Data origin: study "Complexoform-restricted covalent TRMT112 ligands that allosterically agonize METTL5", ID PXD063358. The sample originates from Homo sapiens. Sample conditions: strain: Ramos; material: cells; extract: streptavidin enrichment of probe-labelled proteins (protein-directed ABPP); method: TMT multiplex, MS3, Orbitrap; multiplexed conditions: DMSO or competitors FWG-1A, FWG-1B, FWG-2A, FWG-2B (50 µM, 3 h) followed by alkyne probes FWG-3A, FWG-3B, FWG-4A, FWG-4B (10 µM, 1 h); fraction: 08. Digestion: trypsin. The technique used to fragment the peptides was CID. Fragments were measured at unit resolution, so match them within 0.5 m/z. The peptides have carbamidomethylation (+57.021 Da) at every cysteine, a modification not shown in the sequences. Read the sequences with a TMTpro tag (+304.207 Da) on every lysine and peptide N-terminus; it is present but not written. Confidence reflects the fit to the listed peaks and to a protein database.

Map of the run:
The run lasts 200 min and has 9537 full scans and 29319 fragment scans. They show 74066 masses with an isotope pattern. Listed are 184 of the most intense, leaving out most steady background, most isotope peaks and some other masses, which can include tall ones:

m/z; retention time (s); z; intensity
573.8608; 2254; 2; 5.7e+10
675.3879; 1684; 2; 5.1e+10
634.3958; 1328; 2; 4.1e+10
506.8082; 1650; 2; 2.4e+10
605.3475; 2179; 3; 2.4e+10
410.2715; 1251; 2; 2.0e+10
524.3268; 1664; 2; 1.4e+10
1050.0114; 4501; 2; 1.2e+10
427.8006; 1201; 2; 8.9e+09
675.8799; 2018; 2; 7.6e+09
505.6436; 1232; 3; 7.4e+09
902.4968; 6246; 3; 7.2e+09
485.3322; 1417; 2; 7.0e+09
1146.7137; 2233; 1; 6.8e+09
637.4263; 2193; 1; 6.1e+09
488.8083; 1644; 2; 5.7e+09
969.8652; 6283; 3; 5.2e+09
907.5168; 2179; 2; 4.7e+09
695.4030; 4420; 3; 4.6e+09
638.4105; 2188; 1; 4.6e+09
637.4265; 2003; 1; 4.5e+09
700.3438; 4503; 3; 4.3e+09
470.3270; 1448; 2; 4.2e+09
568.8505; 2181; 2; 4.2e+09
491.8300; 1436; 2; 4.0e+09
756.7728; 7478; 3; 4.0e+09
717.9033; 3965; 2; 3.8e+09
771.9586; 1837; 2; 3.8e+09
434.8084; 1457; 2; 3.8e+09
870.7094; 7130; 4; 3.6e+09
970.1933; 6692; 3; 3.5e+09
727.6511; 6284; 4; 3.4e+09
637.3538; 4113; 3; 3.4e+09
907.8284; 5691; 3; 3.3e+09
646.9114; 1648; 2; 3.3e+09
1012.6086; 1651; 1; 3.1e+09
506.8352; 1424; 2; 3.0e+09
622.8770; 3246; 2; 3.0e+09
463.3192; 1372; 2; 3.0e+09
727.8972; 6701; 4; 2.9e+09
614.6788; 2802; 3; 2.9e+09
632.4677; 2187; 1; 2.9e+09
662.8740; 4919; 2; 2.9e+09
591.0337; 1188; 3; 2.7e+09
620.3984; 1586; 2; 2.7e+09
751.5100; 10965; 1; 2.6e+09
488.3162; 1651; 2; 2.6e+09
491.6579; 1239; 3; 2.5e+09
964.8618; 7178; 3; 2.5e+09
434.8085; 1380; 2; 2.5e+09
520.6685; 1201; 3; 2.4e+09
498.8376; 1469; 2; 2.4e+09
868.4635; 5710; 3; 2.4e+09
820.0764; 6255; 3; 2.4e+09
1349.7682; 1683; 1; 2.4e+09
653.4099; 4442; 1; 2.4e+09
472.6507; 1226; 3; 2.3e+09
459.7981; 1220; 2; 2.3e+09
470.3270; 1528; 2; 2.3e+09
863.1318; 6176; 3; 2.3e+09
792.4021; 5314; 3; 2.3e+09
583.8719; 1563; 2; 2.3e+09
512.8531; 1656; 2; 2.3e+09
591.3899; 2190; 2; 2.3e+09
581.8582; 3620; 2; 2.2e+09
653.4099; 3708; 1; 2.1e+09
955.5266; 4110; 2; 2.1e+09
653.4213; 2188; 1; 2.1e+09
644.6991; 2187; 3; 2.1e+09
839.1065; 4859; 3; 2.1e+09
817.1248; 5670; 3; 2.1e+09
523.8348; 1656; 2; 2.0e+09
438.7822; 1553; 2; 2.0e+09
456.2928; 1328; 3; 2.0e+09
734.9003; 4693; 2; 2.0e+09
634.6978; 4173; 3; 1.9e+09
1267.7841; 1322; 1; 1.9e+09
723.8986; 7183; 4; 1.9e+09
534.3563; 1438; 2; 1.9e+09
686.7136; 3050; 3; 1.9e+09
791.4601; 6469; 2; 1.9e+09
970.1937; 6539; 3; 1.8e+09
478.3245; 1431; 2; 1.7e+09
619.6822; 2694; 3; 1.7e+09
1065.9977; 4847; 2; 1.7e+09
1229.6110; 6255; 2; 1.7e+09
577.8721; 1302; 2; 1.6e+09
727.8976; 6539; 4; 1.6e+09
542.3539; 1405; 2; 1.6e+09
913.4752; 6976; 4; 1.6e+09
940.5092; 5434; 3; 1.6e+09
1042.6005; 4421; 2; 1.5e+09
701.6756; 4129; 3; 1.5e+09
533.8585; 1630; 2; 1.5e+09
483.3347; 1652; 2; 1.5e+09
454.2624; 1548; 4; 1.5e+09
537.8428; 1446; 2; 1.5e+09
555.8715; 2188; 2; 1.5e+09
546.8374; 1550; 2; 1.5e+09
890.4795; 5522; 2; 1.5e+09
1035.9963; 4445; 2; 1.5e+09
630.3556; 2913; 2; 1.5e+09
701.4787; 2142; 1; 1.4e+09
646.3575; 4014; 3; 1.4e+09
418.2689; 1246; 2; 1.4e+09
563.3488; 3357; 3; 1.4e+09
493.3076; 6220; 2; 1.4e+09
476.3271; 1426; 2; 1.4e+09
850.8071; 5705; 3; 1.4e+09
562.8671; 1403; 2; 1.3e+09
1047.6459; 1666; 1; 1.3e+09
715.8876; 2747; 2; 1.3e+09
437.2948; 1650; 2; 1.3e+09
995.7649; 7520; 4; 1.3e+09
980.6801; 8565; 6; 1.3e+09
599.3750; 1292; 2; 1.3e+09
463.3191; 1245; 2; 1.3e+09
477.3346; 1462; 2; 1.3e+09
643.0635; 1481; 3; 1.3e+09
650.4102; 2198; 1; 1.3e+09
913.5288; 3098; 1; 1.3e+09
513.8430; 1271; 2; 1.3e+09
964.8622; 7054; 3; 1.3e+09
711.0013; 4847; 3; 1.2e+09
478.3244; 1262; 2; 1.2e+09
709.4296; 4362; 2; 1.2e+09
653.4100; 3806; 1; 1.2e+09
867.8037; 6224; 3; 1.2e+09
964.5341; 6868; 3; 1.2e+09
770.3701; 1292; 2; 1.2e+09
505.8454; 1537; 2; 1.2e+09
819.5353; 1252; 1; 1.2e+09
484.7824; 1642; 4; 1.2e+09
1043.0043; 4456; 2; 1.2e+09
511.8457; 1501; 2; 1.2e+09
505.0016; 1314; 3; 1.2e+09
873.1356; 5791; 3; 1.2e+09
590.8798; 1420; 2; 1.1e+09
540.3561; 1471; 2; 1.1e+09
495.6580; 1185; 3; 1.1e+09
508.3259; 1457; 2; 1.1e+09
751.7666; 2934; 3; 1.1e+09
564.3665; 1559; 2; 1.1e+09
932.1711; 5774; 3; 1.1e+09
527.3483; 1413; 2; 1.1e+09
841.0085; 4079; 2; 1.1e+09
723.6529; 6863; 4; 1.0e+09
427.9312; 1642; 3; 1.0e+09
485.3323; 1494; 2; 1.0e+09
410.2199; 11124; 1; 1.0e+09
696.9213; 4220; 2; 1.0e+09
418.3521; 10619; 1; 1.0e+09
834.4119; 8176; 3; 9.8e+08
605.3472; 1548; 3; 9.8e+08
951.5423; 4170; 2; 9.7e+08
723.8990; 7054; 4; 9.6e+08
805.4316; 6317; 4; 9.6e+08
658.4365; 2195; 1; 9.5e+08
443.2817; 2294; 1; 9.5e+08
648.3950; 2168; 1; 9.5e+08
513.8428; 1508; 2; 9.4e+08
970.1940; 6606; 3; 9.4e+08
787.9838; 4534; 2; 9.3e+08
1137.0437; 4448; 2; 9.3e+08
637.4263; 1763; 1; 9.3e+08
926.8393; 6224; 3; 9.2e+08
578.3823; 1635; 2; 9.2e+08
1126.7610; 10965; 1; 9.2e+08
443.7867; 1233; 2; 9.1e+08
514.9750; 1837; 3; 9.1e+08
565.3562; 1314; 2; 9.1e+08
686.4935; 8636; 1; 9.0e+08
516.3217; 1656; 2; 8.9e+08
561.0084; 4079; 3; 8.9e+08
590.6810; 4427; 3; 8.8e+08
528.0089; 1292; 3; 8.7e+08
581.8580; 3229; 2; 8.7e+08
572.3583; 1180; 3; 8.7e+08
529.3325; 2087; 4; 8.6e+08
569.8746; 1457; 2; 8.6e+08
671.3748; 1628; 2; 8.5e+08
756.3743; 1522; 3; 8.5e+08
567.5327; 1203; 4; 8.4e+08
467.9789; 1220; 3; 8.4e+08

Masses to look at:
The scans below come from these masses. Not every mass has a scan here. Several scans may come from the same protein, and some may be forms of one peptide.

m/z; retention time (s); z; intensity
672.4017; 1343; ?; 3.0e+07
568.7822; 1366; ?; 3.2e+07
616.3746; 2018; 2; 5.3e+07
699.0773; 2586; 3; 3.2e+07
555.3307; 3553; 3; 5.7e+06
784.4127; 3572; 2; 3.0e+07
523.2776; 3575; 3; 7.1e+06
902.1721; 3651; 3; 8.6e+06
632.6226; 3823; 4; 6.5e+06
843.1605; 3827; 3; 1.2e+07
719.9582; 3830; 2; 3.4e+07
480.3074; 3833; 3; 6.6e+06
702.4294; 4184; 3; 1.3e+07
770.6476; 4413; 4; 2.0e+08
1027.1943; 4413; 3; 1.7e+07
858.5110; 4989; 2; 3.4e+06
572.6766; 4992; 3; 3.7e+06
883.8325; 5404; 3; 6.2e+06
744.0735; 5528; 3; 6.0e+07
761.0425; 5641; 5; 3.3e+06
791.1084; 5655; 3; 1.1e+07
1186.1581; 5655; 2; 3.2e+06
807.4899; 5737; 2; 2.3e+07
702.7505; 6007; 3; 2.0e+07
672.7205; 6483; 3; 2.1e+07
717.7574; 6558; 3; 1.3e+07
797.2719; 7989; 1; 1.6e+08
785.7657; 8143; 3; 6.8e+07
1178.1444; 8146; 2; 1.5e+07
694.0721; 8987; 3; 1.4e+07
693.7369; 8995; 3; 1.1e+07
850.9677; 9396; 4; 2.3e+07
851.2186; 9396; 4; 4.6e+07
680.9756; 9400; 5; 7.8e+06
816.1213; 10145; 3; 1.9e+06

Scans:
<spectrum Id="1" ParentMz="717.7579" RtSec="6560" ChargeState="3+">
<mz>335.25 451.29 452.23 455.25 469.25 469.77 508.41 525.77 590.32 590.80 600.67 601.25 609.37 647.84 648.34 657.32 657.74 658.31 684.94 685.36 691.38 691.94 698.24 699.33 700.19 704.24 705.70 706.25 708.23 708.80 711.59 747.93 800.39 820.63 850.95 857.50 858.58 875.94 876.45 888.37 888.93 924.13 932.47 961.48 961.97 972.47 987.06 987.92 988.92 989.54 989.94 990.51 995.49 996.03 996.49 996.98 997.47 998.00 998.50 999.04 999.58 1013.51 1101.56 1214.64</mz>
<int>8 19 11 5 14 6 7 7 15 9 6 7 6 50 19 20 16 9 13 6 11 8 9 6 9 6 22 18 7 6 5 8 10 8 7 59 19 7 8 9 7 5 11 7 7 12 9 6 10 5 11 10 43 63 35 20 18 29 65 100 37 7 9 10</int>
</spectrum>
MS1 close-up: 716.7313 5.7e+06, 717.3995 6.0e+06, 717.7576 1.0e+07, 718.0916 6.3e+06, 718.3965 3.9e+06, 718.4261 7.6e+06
Sequence: AKELEDSLQQLLR [almost certain, 99%]
Protein: Nesprin-2 (SYNE2, Q8WXH0)
Peak annotations:
m/z 469.25: b3++
m/z 525.77: b4++
m/z 590.32: b5++
m/z 647.84: b6++
m/z 657.32: y5+
m/z 691.38: b7++
m/z 747.93: b8++
m/z 857.50: y7+
m/z 858.58: y7+ M+1
m/z 875.94: b10++
m/z 888.37: y12++
m/z 932.47: b11++
m/z 972.47: y8+
m/z 988.92: b12++
m/z 1101.56: y9+
m/z 1214.64: y10+

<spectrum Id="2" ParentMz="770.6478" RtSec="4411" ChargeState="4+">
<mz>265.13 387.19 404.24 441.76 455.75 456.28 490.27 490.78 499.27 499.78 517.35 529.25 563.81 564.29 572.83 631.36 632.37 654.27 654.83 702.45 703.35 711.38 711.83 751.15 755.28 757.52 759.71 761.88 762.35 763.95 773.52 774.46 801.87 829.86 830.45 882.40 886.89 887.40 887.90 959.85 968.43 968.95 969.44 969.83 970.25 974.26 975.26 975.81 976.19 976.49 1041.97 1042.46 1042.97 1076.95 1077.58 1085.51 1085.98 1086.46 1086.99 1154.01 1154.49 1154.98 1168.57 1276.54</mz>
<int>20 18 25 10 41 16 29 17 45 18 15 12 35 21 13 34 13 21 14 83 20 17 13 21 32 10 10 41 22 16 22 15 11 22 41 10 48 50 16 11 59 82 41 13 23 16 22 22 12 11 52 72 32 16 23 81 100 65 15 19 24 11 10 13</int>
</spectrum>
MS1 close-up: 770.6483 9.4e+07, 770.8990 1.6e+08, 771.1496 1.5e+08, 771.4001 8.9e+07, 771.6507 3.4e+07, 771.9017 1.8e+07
Sequence: VINAAHSFYNGTTTLPISDEDRTPR [almost certain, 99%]
Protein: GMP synthase [glutamine-hydrolyzing] (GMPS, P49915)
Peak annotations:
m/z 265.13: y4++
m/z 387.19: y6++ or b5++
m/z 404.24: b1+
m/z 455.75: b6++
m/z 499.27: b7++ or b2-H2O+
m/z 517.35: b2+
m/z 529.25: y4+
m/z 572.83: b8++
m/z 631.36: b3+
m/z 632.37: b3+ M+1
m/z 654.27: b9++
m/z 702.45: b4+
m/z 703.35: b4+ M+1
m/z 711.38: b10++
m/z 751.15: y13++
m/z 773.52: b5+ or y6+
m/z 801.87: y14++
m/z 829.86: y15++
m/z 882.40: b14-H2O++ or a6+
m/z 887.40: y16++
m/z 968.95: y17++
m/z 975.26: y8+
m/z 1042.46: y18++
m/z 1085.98: y19++
m/z 1154.01: y20++ or b19++
m/z 1168.57: y10-NH3+
m/z 1276.54: b21++

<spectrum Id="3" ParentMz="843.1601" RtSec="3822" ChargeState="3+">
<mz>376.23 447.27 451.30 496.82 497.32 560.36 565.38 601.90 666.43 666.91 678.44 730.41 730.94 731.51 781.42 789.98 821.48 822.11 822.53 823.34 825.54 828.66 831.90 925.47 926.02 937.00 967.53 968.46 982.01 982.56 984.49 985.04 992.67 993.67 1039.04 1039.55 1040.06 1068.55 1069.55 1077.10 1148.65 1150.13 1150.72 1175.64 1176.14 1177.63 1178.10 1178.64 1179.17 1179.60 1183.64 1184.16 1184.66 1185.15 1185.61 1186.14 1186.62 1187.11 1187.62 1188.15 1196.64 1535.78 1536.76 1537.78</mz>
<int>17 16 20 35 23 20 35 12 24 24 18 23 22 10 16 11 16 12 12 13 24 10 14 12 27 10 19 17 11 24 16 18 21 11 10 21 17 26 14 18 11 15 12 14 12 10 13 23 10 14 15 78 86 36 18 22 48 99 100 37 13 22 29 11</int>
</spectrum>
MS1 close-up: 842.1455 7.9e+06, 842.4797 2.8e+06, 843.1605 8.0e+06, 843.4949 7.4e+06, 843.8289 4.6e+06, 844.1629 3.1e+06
Sequence: AAIKPLEQTECLNK [almost certain, 99%]
Protein: Nesprin-2 (SYNE2, Q8WXH0)
Peak annotations:
m/z 376.23: b1+
m/z 447.27: b2+
m/z 451.30: y1+
m/z 496.82: b4++
m/z 560.36: b3+
m/z 565.38: y2+
m/z 601.90: b6++
m/z 666.43: b7++
m/z 678.44: y3+
m/z 730.41: b8++
m/z 821.48: y4-NH3+
m/z 926.02: b11++
m/z 967.53: y5+
m/z 982.56: b12++
m/z 985.04: y11++
m/z 992.67: b4+
m/z 993.67: b4+ M+1
m/z 1039.55: b13++
m/z 1068.55: y6+
m/z 1069.55: y6+ M+1
m/z 1077.10: y13++
m/z 1178.64: y7-H2O+
m/z 1196.64: y7+
m/z 1535.78: y10+

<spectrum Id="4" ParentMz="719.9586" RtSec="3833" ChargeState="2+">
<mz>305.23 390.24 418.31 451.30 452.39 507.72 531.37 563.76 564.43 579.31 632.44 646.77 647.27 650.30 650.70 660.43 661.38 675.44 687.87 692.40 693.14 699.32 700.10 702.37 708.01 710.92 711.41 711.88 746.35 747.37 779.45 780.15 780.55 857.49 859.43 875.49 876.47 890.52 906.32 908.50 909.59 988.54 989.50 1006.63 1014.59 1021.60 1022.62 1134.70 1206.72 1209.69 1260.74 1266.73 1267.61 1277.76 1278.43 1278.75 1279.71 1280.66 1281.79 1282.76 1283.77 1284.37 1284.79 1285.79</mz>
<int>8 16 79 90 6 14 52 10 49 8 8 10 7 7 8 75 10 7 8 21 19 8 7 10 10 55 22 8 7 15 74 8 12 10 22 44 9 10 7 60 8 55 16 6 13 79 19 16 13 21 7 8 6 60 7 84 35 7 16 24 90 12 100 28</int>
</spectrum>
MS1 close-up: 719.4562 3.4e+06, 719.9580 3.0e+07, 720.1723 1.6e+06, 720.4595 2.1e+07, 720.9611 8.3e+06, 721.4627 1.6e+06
Sequence: LLESQIK [almost certain, 99%]
Protein: Nesprin-2 (SYNE2, Q8WXH0)
Peak annotations:
m/z 390.24: a1+
m/z 418.31: b1+
m/z 451.30: y1+
m/z 452.39: y1+ M+1
m/z 531.37: b2+
m/z 564.43: y2+
m/z 632.44: a3+
m/z 660.43: b3+
m/z 661.38: b3+ M+1
m/z 675.44: y3-NH3+
m/z 692.40: y3+
m/z 710.92: prec-H2O++
m/z 747.37: b4+
m/z 779.45: y4+
m/z 857.49: b5-H2O+
m/z 875.49: b5+
m/z 876.47: b5+ M+1
m/z 890.52: y5-H2O+
m/z 908.50: y5+
m/z 909.59: y5+ M+1
m/z 988.54: b6+
m/z 989.50: b6+ M+1
m/z 1021.60: y6+
m/z 1022.62: y6+ M+1

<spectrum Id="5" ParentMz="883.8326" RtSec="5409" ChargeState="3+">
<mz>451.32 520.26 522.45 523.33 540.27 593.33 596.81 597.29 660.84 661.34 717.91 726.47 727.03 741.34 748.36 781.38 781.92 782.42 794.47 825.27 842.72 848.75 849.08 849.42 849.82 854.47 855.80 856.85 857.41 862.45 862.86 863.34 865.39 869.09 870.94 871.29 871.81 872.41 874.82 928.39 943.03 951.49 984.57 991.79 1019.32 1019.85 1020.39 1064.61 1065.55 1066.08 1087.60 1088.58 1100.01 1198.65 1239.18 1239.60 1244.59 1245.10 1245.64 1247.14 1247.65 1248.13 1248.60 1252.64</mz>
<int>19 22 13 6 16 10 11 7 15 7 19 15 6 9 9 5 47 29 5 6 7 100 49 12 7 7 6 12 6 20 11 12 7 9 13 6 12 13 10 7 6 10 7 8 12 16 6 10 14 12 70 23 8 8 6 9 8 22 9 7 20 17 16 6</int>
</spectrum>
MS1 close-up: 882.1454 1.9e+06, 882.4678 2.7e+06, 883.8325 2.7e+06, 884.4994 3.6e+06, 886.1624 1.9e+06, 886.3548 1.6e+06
Sequence: KVNELQNQPLELDTMLR [highly likely, 90%]
Protein: Nesprin-2 (SYNE2, Q8WXH0)
Peak annotations:
m/z 520.26: y4+
m/z 540.27: b4++
m/z 596.81: b5++
m/z 660.84: b6++
m/z 717.91: b7++
m/z 748.36: y6+
m/z 781.92: b8++
m/z 951.49: b11++
m/z 1065.55: b13++
m/z 1087.60: y9+
m/z 1088.58: y9+ M+1

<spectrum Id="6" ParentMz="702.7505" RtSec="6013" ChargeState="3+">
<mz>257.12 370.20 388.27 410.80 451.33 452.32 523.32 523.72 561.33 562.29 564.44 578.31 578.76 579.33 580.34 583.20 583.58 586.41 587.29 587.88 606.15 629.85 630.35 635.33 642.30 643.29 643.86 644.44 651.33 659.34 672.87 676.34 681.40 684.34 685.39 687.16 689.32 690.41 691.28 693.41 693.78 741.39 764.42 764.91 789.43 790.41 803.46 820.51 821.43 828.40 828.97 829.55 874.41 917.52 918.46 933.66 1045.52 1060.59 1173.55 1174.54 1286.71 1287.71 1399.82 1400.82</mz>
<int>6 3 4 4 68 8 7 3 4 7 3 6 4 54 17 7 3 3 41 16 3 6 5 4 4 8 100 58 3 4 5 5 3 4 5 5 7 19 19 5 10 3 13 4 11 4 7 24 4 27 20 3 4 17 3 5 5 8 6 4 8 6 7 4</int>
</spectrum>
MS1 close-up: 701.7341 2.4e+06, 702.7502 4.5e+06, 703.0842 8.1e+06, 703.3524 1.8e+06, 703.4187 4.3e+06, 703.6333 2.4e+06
Sequence: LEEIQQQILQQK [almost certain, 99%]
Protein: Nesprin-2 (SYNE2, Q8WXH0)
Peak annotations:
m/z 410.80: y4++
m/z 451.33: y1+
m/z 452.32: y1+ M+1
m/z 561.33: y2-H2O+
m/z 578.31: b7-H2O++
m/z 579.33: y2+
m/z 580.34: y2+ M+1
m/z 587.29: b7++
m/z 643.86: b8++
m/z 676.34: b3+
m/z 690.41: y3-NH3+
m/z 764.42: b10++
m/z 789.43: b4+
m/z 790.41: b4+ M+1
m/z 803.46: y4-NH3+
m/z 820.51: y4+
m/z 821.43: y4+ M+1
m/z 828.40: b11++
m/z 917.52: b5+
m/z 918.46: b5+ M+1
m/z 933.66: y5+
m/z 1045.52: b6+
m/z 1173.55: b7+
m/z 1174.54: b7+ M+1
m/z 1286.71: b8+
m/z 1287.71: b8+ M+1
m/z 1399.82: b9+
m/z 1400.82: b9+ M+1

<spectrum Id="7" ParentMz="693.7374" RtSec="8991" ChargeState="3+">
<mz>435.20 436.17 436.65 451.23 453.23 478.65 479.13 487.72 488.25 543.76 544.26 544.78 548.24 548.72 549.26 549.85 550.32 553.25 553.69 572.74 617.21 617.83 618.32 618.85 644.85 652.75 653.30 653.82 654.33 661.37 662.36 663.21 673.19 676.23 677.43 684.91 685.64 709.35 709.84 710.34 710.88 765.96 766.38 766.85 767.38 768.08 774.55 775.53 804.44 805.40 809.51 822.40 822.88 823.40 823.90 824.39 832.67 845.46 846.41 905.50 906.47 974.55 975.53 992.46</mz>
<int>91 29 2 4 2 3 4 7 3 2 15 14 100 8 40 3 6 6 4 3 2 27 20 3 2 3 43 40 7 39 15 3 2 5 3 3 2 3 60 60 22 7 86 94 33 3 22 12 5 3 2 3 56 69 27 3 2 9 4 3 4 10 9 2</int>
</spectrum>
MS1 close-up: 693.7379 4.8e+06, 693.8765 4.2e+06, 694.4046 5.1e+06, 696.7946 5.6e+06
Sequence: AVESITSLEAIIIPYR [almost certain, 99%]
Protein: Nesprin-2 (SYNE2, Q8WXH0)
Peak annotations:
m/z 435.20: y3+
m/z 436.17: y3+ M+1
m/z 487.72: y8++
m/z 544.26: y9++ or b8-H2O++
m/z 548.24: y4+
m/z 553.25: b8++
m/z 617.83: b9++
m/z 653.30: b10++
m/z 661.37: y5+
m/z 662.36: y5+ M+1
m/z 709.84: b11++
m/z 766.85: b12++
m/z 774.55: y6+
m/z 775.53: y6+ M+1
m/z 804.44: b5+
m/z 805.40: b5+ M+1
m/z 823.40: b13++
m/z 845.46: y7+
m/z 846.41: y7+ M+1
m/z 905.50: b6+
m/z 974.55: y8+
m/z 992.46: b7+

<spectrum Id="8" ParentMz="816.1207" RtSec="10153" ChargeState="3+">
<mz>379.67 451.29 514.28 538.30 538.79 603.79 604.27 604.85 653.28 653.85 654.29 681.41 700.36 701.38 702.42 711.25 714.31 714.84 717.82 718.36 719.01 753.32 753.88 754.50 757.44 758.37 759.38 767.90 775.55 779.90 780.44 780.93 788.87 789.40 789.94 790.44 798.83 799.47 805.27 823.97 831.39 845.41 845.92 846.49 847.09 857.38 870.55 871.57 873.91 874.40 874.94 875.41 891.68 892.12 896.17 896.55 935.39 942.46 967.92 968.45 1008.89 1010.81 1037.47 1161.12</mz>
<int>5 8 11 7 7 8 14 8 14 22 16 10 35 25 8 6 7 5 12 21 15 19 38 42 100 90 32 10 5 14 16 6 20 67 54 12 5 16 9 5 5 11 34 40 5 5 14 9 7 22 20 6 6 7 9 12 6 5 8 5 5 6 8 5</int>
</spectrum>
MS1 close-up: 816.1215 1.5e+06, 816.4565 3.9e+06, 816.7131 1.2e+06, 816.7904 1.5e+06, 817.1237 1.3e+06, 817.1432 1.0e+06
Sequence: AM(ox)EAVLTGLVEAALGPEVLSR [highly likely, 90%]
Protein: Telomere length regulation protein TEL2 homolog (TELO2, Q9Y4R8)
Peak annotations:
m/z 653.85: b10++
m/z 700.36: y6+
m/z 718.36: b11++
m/z 753.88: b12++
m/z 757.44: y7+
m/z 779.90: b13-H2O++
m/z 789.40: b13++
m/z 845.92: b14++
m/z 870.55: y8+
m/z 871.57: y8+ M+1
m/z 874.40: b15++
m/z 935.39: b6+

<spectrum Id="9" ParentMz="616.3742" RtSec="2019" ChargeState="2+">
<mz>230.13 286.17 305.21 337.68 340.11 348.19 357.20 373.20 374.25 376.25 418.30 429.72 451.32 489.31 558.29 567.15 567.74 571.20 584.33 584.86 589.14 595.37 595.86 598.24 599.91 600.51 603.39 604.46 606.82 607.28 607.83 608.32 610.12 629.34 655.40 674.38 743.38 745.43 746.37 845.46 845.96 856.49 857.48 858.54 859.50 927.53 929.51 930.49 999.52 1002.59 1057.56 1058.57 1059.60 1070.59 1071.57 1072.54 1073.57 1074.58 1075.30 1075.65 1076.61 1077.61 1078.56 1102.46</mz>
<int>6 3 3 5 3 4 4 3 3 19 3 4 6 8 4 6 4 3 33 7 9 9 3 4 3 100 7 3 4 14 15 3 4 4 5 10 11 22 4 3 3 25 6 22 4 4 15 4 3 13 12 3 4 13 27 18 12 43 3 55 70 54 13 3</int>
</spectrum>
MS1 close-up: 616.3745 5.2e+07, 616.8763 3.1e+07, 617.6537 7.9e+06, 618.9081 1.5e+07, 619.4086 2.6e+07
Sequence: AINAALAQR [almost certain, 99%]
Protein: Transcription initiation factor IIA subunit 2 (GTF2A2, P52657)
Peak annotations:
m/z 286.17: y2-NH3+
m/z 348.19: a1+
m/z 357.20: y3-NH3+
m/z 374.25: y3+
m/z 376.25: b1+
m/z 489.31: b2+
m/z 558.29: y5+
m/z 603.39: b3+
m/z 604.46: b3+ M+1
m/z 607.28: prec-H2O++
m/z 629.34: y6+
m/z 674.38: b4+
m/z 743.38: y7+
m/z 745.43: b5+
m/z 746.37: b5+ M+1
m/z 856.49: y8+
m/z 857.48: y8+ M+1
m/z 858.54: b6+
m/z 859.50: b6+ M+1
m/z 929.51: b7+
m/z 930.49: b7+ M+1
m/z 1057.56: b8+
m/z 1058.57: b8+ M+1

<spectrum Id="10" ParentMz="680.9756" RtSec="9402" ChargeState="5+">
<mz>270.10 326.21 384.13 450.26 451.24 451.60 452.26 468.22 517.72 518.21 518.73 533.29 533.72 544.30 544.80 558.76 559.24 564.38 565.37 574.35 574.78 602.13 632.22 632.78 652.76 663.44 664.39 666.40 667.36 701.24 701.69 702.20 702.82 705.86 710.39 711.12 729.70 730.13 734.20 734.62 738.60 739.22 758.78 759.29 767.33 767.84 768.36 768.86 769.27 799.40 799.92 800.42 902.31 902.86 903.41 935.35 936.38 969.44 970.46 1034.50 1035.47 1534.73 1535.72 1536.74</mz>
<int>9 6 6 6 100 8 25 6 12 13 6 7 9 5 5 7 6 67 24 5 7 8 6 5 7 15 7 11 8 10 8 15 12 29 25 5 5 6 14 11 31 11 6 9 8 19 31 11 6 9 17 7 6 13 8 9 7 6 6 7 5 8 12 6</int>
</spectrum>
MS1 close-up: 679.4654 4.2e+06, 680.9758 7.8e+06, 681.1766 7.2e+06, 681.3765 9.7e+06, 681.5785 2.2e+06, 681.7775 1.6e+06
Sequence: TFITSDFM(ox)TGIPATPGNEIPVEVVLK [highly likely, 90%]
Protein: GMP synthase [glutamine-hydrolyzing] (GMPS, P49915)
Peak annotations:
m/z 451.24: y1+
m/z 544.30: y7++
m/z 564.38: y2+
m/z 565.37: y2+ M+1
m/z 663.44: y3+
m/z 664.39: y3+ M+1
m/z 666.40: b3+
m/z 767.33: b4+
m/z 768.36: b11++
m/z 799.92: y12++
m/z 902.86: b14++
m/z 969.44: b6+
m/z 1534.73: b11+

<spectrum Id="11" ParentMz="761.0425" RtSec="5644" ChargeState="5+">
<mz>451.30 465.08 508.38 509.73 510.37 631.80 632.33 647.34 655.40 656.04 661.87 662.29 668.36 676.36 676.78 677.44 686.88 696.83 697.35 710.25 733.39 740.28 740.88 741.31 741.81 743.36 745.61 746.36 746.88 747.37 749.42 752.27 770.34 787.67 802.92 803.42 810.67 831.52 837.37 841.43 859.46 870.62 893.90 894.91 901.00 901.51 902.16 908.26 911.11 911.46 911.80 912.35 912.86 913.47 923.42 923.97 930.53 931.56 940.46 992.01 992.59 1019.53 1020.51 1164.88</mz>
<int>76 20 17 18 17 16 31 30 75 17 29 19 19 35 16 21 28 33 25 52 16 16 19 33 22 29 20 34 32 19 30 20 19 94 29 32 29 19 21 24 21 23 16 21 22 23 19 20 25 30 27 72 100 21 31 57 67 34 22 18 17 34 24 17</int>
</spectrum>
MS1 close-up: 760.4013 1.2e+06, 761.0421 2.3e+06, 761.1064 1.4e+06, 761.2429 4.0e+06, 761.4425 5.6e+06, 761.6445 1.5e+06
Sequence: GLQKEEVVLLTHGDSVDKVADGFK [almost certain, 99%]
Protein: GMP synthase [glutamine-hydrolyzing] (GMPS, P49915)
Peak annotations:
m/z 451.30: y1+
m/z 647.34: b6++
m/z 655.40: y3+
m/z 696.83: b7++
m/z 710.25: b14+++
m/z 746.36: b8++
m/z 770.34: y4+
m/z 841.43: y5+
m/z 923.97: y12++
m/z 940.46: y6+
m/z 992.01: y13++
m/z 1164.88: b5+

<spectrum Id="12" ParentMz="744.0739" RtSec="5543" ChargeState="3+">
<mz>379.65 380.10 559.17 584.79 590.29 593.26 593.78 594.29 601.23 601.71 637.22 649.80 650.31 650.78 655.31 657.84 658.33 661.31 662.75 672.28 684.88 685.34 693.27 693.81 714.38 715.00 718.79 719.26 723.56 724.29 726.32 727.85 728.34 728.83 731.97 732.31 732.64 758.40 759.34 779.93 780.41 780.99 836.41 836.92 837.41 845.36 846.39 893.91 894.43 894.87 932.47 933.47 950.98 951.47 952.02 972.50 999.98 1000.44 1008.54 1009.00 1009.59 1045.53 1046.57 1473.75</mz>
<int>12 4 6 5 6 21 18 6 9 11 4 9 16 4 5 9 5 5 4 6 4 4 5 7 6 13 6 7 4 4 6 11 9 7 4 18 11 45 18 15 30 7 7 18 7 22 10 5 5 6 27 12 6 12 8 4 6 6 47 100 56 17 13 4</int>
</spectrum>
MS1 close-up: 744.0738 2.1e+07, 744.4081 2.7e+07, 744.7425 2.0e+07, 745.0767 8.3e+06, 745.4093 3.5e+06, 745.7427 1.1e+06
Sequence: none found

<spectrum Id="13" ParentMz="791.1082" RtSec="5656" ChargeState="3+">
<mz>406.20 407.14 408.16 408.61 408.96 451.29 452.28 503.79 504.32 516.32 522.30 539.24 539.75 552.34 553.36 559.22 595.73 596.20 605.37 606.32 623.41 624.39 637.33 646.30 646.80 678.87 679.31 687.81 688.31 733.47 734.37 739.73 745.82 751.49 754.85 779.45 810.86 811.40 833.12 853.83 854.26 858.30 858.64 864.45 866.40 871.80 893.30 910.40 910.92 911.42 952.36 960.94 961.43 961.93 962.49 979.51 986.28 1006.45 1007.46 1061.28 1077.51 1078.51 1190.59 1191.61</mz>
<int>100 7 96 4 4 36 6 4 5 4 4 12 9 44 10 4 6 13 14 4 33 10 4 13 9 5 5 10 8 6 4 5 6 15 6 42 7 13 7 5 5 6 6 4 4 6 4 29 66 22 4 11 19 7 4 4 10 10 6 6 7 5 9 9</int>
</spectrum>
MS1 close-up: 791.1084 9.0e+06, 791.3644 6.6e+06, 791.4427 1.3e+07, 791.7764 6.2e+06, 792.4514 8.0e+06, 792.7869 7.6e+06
Sequence: AGNQSMIALTTDLQATK [almost certain, 99%]
Protein: Nesprin-2 (SYNE2, Q8WXH0)
Peak annotations:
m/z 451.29: y1+
m/z 452.28: y1+ M+1
m/z 539.24: b8++
m/z 552.34: y2+
m/z 553.36: y2+ M+1
m/z 596.20: b9++
m/z 605.37: y3-H2O+
m/z 623.41: y3+
m/z 624.39: y3+ M+1
m/z 637.33: b10-H2O++
m/z 646.30: b10++
m/z 687.81: b11-H2O++
m/z 733.47: y4-H2O+
m/z 751.49: y4+
m/z 811.40: b13++
m/z 864.45: y5+
m/z 910.92: b15++
m/z 960.94: b16++
m/z 979.51: y6+
m/z 1006.45: b7+
m/z 1007.46: b7+ M+1
m/z 1077.51: b8+
m/z 1078.51: b8+ M+1
m/z 1190.59: b9+

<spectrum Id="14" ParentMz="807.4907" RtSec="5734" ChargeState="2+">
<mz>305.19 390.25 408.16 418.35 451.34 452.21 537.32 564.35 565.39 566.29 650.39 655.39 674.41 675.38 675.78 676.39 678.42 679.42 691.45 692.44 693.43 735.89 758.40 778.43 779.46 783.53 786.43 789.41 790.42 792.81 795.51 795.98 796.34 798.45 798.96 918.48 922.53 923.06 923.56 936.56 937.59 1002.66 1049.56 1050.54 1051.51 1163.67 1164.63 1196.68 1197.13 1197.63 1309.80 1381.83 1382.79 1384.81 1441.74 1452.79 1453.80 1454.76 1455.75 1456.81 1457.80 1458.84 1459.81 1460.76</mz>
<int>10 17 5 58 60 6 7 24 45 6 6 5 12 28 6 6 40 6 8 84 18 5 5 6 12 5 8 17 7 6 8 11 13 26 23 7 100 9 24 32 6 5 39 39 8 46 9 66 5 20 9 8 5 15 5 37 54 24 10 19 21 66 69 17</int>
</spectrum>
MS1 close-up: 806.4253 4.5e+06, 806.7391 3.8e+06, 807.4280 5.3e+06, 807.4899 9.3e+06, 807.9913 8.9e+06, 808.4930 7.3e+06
Sequence: LFLEDQLK [almost certain, 99%]
Protein: Nesprin-2 (SYNE2, Q8WXH0)
Peak annotations:
m/z 390.25: a1+
m/z 418.35: b1+
m/z 451.34: y1+
m/z 452.21: y1+ M+1
m/z 537.32: a2+
m/z 564.35: y2+
m/z 565.39: b2+
m/z 566.29: b2+ M+1
m/z 650.39: a3+
m/z 674.41: y3-H2O+
m/z 675.38: y3-NH3+
m/z 678.42: b3+
m/z 679.42: b3+ M+1
m/z 692.44: y3+
m/z 693.43: y3+ M+1
m/z 779.46: a4+
m/z 789.41: b4-H2O+ or y4-H2O+
m/z 798.45: prec-H2O++
m/z 918.48: y5-H2O+
m/z 922.53: b5+
m/z 936.56: y5+
m/z 937.59: y5+ M+1
m/z 1049.56: y6+
m/z 1050.54: b6+
m/z 1051.51: b6+ M+1
m/z 1163.67: b7+
m/z 1164.63: b7+ M+1
m/z 1196.68: y7+

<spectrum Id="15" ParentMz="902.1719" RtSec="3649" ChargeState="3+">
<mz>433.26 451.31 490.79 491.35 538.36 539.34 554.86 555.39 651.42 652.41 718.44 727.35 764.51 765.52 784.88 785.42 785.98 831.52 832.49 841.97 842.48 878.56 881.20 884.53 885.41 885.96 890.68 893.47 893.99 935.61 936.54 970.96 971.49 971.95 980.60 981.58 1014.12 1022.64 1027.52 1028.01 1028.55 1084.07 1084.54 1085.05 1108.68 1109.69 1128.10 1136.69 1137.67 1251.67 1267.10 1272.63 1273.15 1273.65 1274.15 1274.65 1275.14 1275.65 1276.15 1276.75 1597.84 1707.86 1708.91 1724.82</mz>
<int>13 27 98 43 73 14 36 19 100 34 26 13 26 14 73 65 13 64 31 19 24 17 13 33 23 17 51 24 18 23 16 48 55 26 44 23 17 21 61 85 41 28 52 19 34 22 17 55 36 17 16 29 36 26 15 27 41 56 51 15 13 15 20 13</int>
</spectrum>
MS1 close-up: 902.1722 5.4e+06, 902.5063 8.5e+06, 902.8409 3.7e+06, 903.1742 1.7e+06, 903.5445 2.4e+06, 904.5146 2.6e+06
Sequence: KQDQPTFDNSGNILSK [almost certain, 99%]
Protein: Nesprin-2 (SYNE2, Q8WXH0)
Peak annotations:
m/z 433.26: b2++ or y1-H2O+
m/z 451.31: y1+
m/z 490.79: b3++
m/z 538.36: y2+
m/z 539.34: y2+ M+1
m/z 554.86: b4++
m/z 651.42: y3+
m/z 652.41: y3+ M+1
m/z 727.35: b7++
m/z 764.51: y4+
m/z 765.52: y4+ M+1
m/z 784.88: b8++
m/z 841.97: b9++
m/z 878.56: y5+
m/z 885.96: b10++
m/z 935.61: y6+
m/z 936.54: y6+ M+1
m/z 971.49: b12++
m/z 980.60: b3+
m/z 981.58: b3+ M+1
m/z 1022.64: y7+
m/z 1028.01: b13++
m/z 1084.54: b14++
m/z 1108.68: b4+
m/z 1109.69: b4+ M+1
m/z 1128.10: b15++
m/z 1136.69: y8+
m/z 1137.67: y8+ M+1
m/z 1251.67: y9+
m/z 1707.86: y13-NH3+
m/z 1708.91: y13-NH3+ M+1
m/z 1724.82: y13+

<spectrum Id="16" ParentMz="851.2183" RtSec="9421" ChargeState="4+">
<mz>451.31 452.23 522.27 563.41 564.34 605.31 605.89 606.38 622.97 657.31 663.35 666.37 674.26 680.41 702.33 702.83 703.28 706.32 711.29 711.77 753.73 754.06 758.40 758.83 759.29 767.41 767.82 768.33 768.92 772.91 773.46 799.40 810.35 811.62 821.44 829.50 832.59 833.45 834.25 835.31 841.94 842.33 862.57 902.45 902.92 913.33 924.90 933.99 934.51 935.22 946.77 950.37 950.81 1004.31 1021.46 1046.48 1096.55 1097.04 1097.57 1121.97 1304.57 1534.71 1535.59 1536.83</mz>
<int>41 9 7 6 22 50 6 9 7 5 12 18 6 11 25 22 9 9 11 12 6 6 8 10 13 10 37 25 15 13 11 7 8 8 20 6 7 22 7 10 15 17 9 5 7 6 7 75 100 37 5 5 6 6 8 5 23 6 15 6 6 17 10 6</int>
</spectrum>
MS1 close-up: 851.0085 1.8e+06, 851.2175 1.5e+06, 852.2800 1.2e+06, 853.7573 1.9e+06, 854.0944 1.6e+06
Sequence: TFITSDFM(ox)TGIPATPGNEIPVEVVLK via the M+1 peak [highly likely, 90%]
Protein: GMP synthase [glutamine-hydrolyzing] (GMPS, P49915)
Peak annotations:
m/z 451.31: y1+
m/z 452.23: y1+ M+1
m/z 564.34: y2+
m/z 663.35: y3+
m/z 666.37: b3+
m/z 711.29: b10++
m/z 767.41: b4+
m/z 767.82: b11++
m/z 799.40: y12++
m/z 902.92: b14++
m/z 934.51: y15++
m/z 1534.71: b11+
m/z 1535.59: b11+ M+1

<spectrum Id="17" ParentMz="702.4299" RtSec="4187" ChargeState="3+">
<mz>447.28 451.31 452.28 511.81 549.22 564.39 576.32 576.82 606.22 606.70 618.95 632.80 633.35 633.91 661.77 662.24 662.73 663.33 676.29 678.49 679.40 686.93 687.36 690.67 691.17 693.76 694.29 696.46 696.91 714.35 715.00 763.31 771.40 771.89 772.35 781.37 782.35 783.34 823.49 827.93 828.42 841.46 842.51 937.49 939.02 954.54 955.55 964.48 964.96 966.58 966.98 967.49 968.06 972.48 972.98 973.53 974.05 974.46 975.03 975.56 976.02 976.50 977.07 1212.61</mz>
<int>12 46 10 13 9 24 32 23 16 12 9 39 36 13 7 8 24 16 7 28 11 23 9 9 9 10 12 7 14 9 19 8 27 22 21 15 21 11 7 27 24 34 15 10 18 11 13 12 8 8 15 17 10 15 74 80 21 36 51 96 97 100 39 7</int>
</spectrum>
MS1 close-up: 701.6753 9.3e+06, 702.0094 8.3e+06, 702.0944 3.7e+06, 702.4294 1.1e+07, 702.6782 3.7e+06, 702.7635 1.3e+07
Sequence: GVKEEIYNLK [almost certain, 99%]
Protein: Nesprin-2 (SYNE2, Q8WXH0)
Peak annotations:
m/z 447.28: b3++
m/z 451.31: y1+
m/z 452.28: y1+ M+1
m/z 511.81: b4++
m/z 549.22: y8+++
m/z 564.39: y2+
m/z 576.32: b5++
m/z 606.70: y7++
m/z 632.80: b6++
m/z 678.49: y3+
m/z 679.40: y3+ M+1
m/z 696.46: prec-H2O+++
m/z 714.35: b7++
m/z 771.40: b8++
m/z 827.93: b9++
m/z 841.46: y4+
m/z 842.51: y4+ M+1
m/z 954.54: y5+
m/z 1212.61: y7+

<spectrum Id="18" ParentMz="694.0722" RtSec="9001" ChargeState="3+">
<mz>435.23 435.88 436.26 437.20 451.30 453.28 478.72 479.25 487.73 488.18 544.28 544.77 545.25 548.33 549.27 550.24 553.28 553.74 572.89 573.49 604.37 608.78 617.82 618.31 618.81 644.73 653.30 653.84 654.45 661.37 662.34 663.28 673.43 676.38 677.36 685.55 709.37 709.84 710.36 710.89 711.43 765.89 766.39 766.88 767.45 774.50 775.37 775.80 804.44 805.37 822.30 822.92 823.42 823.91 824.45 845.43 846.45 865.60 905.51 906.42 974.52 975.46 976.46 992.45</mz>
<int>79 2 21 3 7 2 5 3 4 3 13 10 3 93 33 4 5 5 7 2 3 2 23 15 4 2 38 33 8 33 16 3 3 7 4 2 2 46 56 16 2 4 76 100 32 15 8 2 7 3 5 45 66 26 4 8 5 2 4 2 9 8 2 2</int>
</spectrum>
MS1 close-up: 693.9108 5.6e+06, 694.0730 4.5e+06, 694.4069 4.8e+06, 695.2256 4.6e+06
Sequence: AVESITSLEAIIIPYR via the M+1 peak [almost certain, 99%]
Protein: Nesprin-2 (SYNE2, Q8WXH0)
Peak annotations:
m/z 435.23: y3+
m/z 544.28: y9++ or b8-H2O++
m/z 548.33: y4+
m/z 549.27: y4+ M+1
m/z 553.28: b8++
m/z 604.37: b3+
m/z 617.82: b9++
m/z 653.30: b10++
m/z 661.37: y5+
m/z 662.34: y5+ M+1
m/z 710.36: b11++
m/z 766.88: b12++
m/z 774.50: y6+
m/z 775.37: y6+ M+1
m/z 804.44: b5+
m/z 805.37: b5+ M+1
m/z 823.42: b13++
m/z 845.43: y7+
m/z 846.45: y7+ M+1
m/z 905.51: b6+
m/z 906.42: b6+ M+1
m/z 974.52: y8+

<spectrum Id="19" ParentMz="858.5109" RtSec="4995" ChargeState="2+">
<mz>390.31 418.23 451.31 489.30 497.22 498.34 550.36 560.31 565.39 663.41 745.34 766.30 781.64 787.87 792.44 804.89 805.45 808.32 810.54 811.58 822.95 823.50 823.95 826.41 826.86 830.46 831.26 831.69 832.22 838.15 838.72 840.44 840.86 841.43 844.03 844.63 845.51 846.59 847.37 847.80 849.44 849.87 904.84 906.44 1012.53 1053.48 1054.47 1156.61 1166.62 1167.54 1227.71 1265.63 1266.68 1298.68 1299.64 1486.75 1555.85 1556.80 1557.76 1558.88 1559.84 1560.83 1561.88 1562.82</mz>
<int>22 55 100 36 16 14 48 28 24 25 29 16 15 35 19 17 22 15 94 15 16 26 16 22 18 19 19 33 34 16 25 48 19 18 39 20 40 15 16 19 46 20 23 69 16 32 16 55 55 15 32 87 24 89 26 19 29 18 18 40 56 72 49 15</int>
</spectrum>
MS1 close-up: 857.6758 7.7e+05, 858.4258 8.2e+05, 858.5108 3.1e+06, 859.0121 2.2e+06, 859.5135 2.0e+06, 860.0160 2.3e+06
Sequence: IAAGSSDFLVK [almost certain, 99%]
Protein: WD repeat and HMG-box DNA-binding protein 1 (WDHD1, O75717)
Peak annotations:
m/z 390.31: a1+
m/z 418.23: b1+
m/z 451.31: y1+
m/z 489.30: b2+
m/z 550.36: y2+
m/z 560.31: b3+
m/z 663.41: y3+
m/z 792.44: y4-H2O+
m/z 810.54: y4+
m/z 811.58: y4+ M+1
m/z 849.44: prec-H2O++
m/z 906.44: b7+
m/z 1012.53: y6+
m/z 1053.48: b8+
m/z 1054.47: b8+ M+1
m/z 1156.61: y8+
m/z 1166.62: b9+
m/z 1167.54: b9+ M+1
m/z 1227.71: y9+
m/z 1265.63: b10+
m/z 1266.68: b10+ M+1
m/z 1298.68: y10+
m/z 1299.64: y10+ M+1

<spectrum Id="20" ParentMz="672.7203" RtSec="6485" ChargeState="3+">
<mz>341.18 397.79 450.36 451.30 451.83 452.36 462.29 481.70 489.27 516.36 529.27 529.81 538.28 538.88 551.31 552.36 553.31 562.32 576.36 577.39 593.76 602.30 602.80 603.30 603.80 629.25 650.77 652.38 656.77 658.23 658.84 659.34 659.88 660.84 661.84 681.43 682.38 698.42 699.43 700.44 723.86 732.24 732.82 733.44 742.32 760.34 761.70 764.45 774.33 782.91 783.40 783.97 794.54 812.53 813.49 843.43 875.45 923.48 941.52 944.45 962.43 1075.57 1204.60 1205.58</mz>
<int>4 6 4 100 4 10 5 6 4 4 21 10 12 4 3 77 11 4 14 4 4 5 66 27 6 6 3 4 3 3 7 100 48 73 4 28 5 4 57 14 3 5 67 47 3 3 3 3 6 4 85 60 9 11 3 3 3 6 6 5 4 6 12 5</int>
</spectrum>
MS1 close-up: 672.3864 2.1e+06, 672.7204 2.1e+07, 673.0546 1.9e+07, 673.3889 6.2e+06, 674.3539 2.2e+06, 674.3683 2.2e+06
Sequence: ALSPSDSLEIFTK [almost certain, 99%]
Protein: Nesprin-2 (SYNE2, Q8WXH0)
Peak annotations:
m/z 451.30: y1+
m/z 489.27: b2+
m/z 529.27: b8-H2O++
m/z 538.28: b8++
m/z 552.36: y2+
m/z 553.31: y2+ M+1
m/z 576.36: b3+
m/z 577.39: b3+ M+1
m/z 602.80: b9++
m/z 659.34: b10++
m/z 681.43: y3-H2O+
m/z 699.43: y3+
m/z 700.44: y3+ M+1
m/z 732.82: b11++
m/z 764.45: y11++
m/z 783.40: b12++
m/z 794.54: y4-H2O+
m/z 812.53: y4+
m/z 813.49: y4+ M+1
m/z 875.45: b6+
m/z 941.52: y5+
m/z 944.45: b7-H2O+
m/z 962.43: b7+
m/z 1075.57: b8+
m/z 1204.60: b9+
m/z 1205.58: b9+ M+1

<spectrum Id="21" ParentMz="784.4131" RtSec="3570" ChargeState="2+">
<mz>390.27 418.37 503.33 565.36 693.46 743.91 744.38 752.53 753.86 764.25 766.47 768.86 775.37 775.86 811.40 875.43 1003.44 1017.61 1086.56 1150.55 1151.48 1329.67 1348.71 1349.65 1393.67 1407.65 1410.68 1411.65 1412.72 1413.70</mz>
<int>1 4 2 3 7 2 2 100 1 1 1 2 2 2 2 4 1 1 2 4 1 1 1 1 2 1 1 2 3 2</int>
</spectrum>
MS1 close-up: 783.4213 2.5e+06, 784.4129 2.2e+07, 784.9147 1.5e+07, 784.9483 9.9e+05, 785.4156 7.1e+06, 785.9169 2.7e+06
Sequence: LFQPNLNM(ox)DR [highly likely, 90%]
Protein: Branched-chain-amino-acid aminotransferase, cytosolic (BCAT1, P54687)
Peak annotations:
m/z 390.27: a1+
m/z 418.37: b1+
m/z 565.36: b2+
m/z 693.46: b3+
m/z 875.43: y7+
m/z 1017.61: b6+
m/z 1150.55: y9+
m/z 1151.48: y9+ M+1
m/z 1393.67: b9+

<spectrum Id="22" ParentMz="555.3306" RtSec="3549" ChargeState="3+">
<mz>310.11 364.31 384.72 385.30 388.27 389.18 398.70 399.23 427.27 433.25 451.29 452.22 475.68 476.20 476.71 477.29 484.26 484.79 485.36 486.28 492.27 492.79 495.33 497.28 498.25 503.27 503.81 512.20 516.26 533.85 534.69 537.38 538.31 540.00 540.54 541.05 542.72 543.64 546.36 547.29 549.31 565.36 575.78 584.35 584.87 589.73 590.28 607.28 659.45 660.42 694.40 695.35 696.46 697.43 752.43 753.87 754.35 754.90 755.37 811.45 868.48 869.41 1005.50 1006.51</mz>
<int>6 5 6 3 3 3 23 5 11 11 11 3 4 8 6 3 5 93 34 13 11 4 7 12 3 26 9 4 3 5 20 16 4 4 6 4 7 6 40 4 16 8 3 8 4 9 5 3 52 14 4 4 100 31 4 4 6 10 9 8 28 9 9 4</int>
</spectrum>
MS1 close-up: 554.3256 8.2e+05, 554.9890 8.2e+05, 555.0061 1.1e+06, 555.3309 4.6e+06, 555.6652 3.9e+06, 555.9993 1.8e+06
Sequence: QILHGDPLPLTR [almost certain, 99%]
Protein: WD repeat and HMG-box DNA-binding protein 1 (WDHD1, O75717)
Peak annotations:
m/z 398.70: b4++
m/z 427.27: b5++
m/z 433.25: b1+
m/z 484.79: b6++
m/z 486.28: y4+
m/z 503.27: y9++
m/z 546.36: b2+
m/z 547.29: b2+ M+1
m/z 549.31: prec-H2O+++
m/z 589.73: b8++
m/z 659.45: b3+
m/z 660.42: b3+ M+1
m/z 696.46: y6+
m/z 697.43: y6+ M+1
m/z 811.45: y7+
m/z 868.48: y8+
m/z 869.41: y8+ M+1
m/z 1005.50: y9+
m/z 1006.51: y9+ M+1

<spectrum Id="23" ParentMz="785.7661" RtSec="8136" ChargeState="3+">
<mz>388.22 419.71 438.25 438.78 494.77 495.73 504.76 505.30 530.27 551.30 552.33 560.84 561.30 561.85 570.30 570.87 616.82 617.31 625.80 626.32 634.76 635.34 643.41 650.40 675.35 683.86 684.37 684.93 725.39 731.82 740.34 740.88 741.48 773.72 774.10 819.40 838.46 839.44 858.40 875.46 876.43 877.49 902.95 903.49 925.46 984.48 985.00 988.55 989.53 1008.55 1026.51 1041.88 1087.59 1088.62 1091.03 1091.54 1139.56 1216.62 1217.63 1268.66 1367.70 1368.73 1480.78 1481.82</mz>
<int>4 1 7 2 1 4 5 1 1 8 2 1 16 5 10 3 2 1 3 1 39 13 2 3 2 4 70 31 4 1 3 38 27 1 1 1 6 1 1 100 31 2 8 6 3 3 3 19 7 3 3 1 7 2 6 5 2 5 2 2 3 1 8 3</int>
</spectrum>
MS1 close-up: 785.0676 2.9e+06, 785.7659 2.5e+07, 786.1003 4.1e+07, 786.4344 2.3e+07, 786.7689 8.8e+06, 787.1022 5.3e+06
Sequence: GFSELSTLEVLPQVYNVR [almost certain, 99%]
Protein: tRNA (adenine(58)-N(1))-methyltransferase catalytic subunit TRMT61A (TRMT61A, Q96FX7)
Peak annotations:
m/z 388.22: y3+
m/z 438.25: y7++
m/z 551.30: y4+
m/z 552.33: y4+ M+1
m/z 561.30: b8-H2O++
m/z 570.30: b8++
m/z 625.80: b9-H2O++
m/z 634.76: b9++
m/z 650.40: y5+
m/z 684.37: b10++
m/z 725.39: b4+
m/z 740.88: b11++
m/z 838.46: b5+
m/z 839.44: b5+ M+1
m/z 875.46: y7+
m/z 876.43: y7+ M+1
m/z 902.95: b14++
m/z 925.46: b6+
m/z 984.48: b15++
m/z 988.55: y8+
m/z 989.53: y8+ M+1
m/z 1008.55: b7-H2O+
m/z 1026.51: b7+
m/z 1087.59: y9+
m/z 1088.62: y9+ M+1
m/z 1091.03: b17++
m/z 1139.56: b8+
m/z 1216.62: y10+
m/z 1217.63: y10+ M+1
m/z 1268.66: b9+
m/z 1367.70: b10+
m/z 1368.73: b10+ M+1
m/z 1480.78: b11+
m/z 1481.82: b11+ M+1

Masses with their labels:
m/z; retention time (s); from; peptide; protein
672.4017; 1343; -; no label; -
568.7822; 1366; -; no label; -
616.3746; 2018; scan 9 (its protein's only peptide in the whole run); AINAALAQR; GTF2A2 (rests on one peptide)
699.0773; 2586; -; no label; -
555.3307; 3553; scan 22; QILHGDPLPLTR; WDHD1
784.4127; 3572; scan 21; LFQPNLNM(ox)DR; BCAT1
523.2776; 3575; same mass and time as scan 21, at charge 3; LFQPNLNM(ox)DR; BCAT1
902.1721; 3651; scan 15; KQDQPTFDNSGNILSK; SYNE2
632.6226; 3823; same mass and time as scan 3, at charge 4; AAIKPLEQTECLNK; SYNE2
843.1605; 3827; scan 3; AAIKPLEQTECLNK; SYNE2
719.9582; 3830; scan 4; LLESQIK; SYNE2
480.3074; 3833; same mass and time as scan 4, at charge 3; LLESQIK; SYNE2
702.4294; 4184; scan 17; GVKEEIYNLK; SYNE2
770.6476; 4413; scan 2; VINAAHSFYNGTTTLPISDEDRTPR; GMPS
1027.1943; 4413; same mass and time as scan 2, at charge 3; VINAAHSFYNGTTTLPISDEDRTPR; GMPS
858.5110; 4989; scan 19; IAAGSSDFLVK; WDHD1
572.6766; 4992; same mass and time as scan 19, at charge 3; IAAGSSDFLVK; WDHD1
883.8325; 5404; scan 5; KVNELQNQPLELDTMLR; SYNE2
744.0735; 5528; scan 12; no label; -
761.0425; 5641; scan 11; GLQKEEVVLLTHGDSVDKVADGFK; GMPS
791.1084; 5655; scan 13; AGNQSMIALTTDLQATK; SYNE2
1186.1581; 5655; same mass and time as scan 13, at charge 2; AGNQSMIALTTDLQATK; SYNE2
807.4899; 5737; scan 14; LFLEDQLK; SYNE2
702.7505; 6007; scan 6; LEEIQQQILQQK; SYNE2
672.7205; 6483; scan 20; ALSPSDSLEIFTK; SYNE2
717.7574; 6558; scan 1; AKELEDSLQQLLR; SYNE2
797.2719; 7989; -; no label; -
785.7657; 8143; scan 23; GFSELSTLEVLPQVYNVR; TRMT61A
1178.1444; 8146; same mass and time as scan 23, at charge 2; GFSELSTLEVLPQVYNVR; TRMT61A
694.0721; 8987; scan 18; AVESITSLEAIIIPYR via the M+1 peak; SYNE2
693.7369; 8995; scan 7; AVESITSLEAIIIPYR; SYNE2
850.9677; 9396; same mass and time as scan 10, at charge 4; TFITSDFM(ox)TGIPATPGNEIPVEVVLK; GMPS
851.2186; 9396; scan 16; TFITSDFM(ox)TGIPATPGNEIPVEVVLK via the M+1 peak; GMPS
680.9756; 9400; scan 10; TFITSDFM(ox)TGIPATPGNEIPVEVVLK; GMPS
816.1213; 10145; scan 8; AM(ox)EAVLTGLVEAALGPEVLSR; TELO2

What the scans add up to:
- Scans 1, 3, 4, 5, 6, 7, 13, 14, 15, 17, 18 and 20: 11 peptides of Nesprin-2 (SYNE2, Q8WXH0). These scans cover residues 677-692, 1770-1794, 1935-1947, 2435-2451, 2470-2483, 2595-2601, 2660-2676, 2911-2918, 2976-2985 and 3268-3283 of its 6885 residues.
- Scans 2, 10, 11 and 16: 3 peptides of GMP synthase [glutamine-hydrolyzing] (GMPS, P49915). These scans cover residues 142-165, 296-320 and 639-664 of its 693 residues.
- Scans 19 and 22: 2 peptides of WD repeat and HMG-box DNA-binding protein 1 (WDHD1, O75717). These scans cover residues 109-119 and 612-623 of its 1129 residues.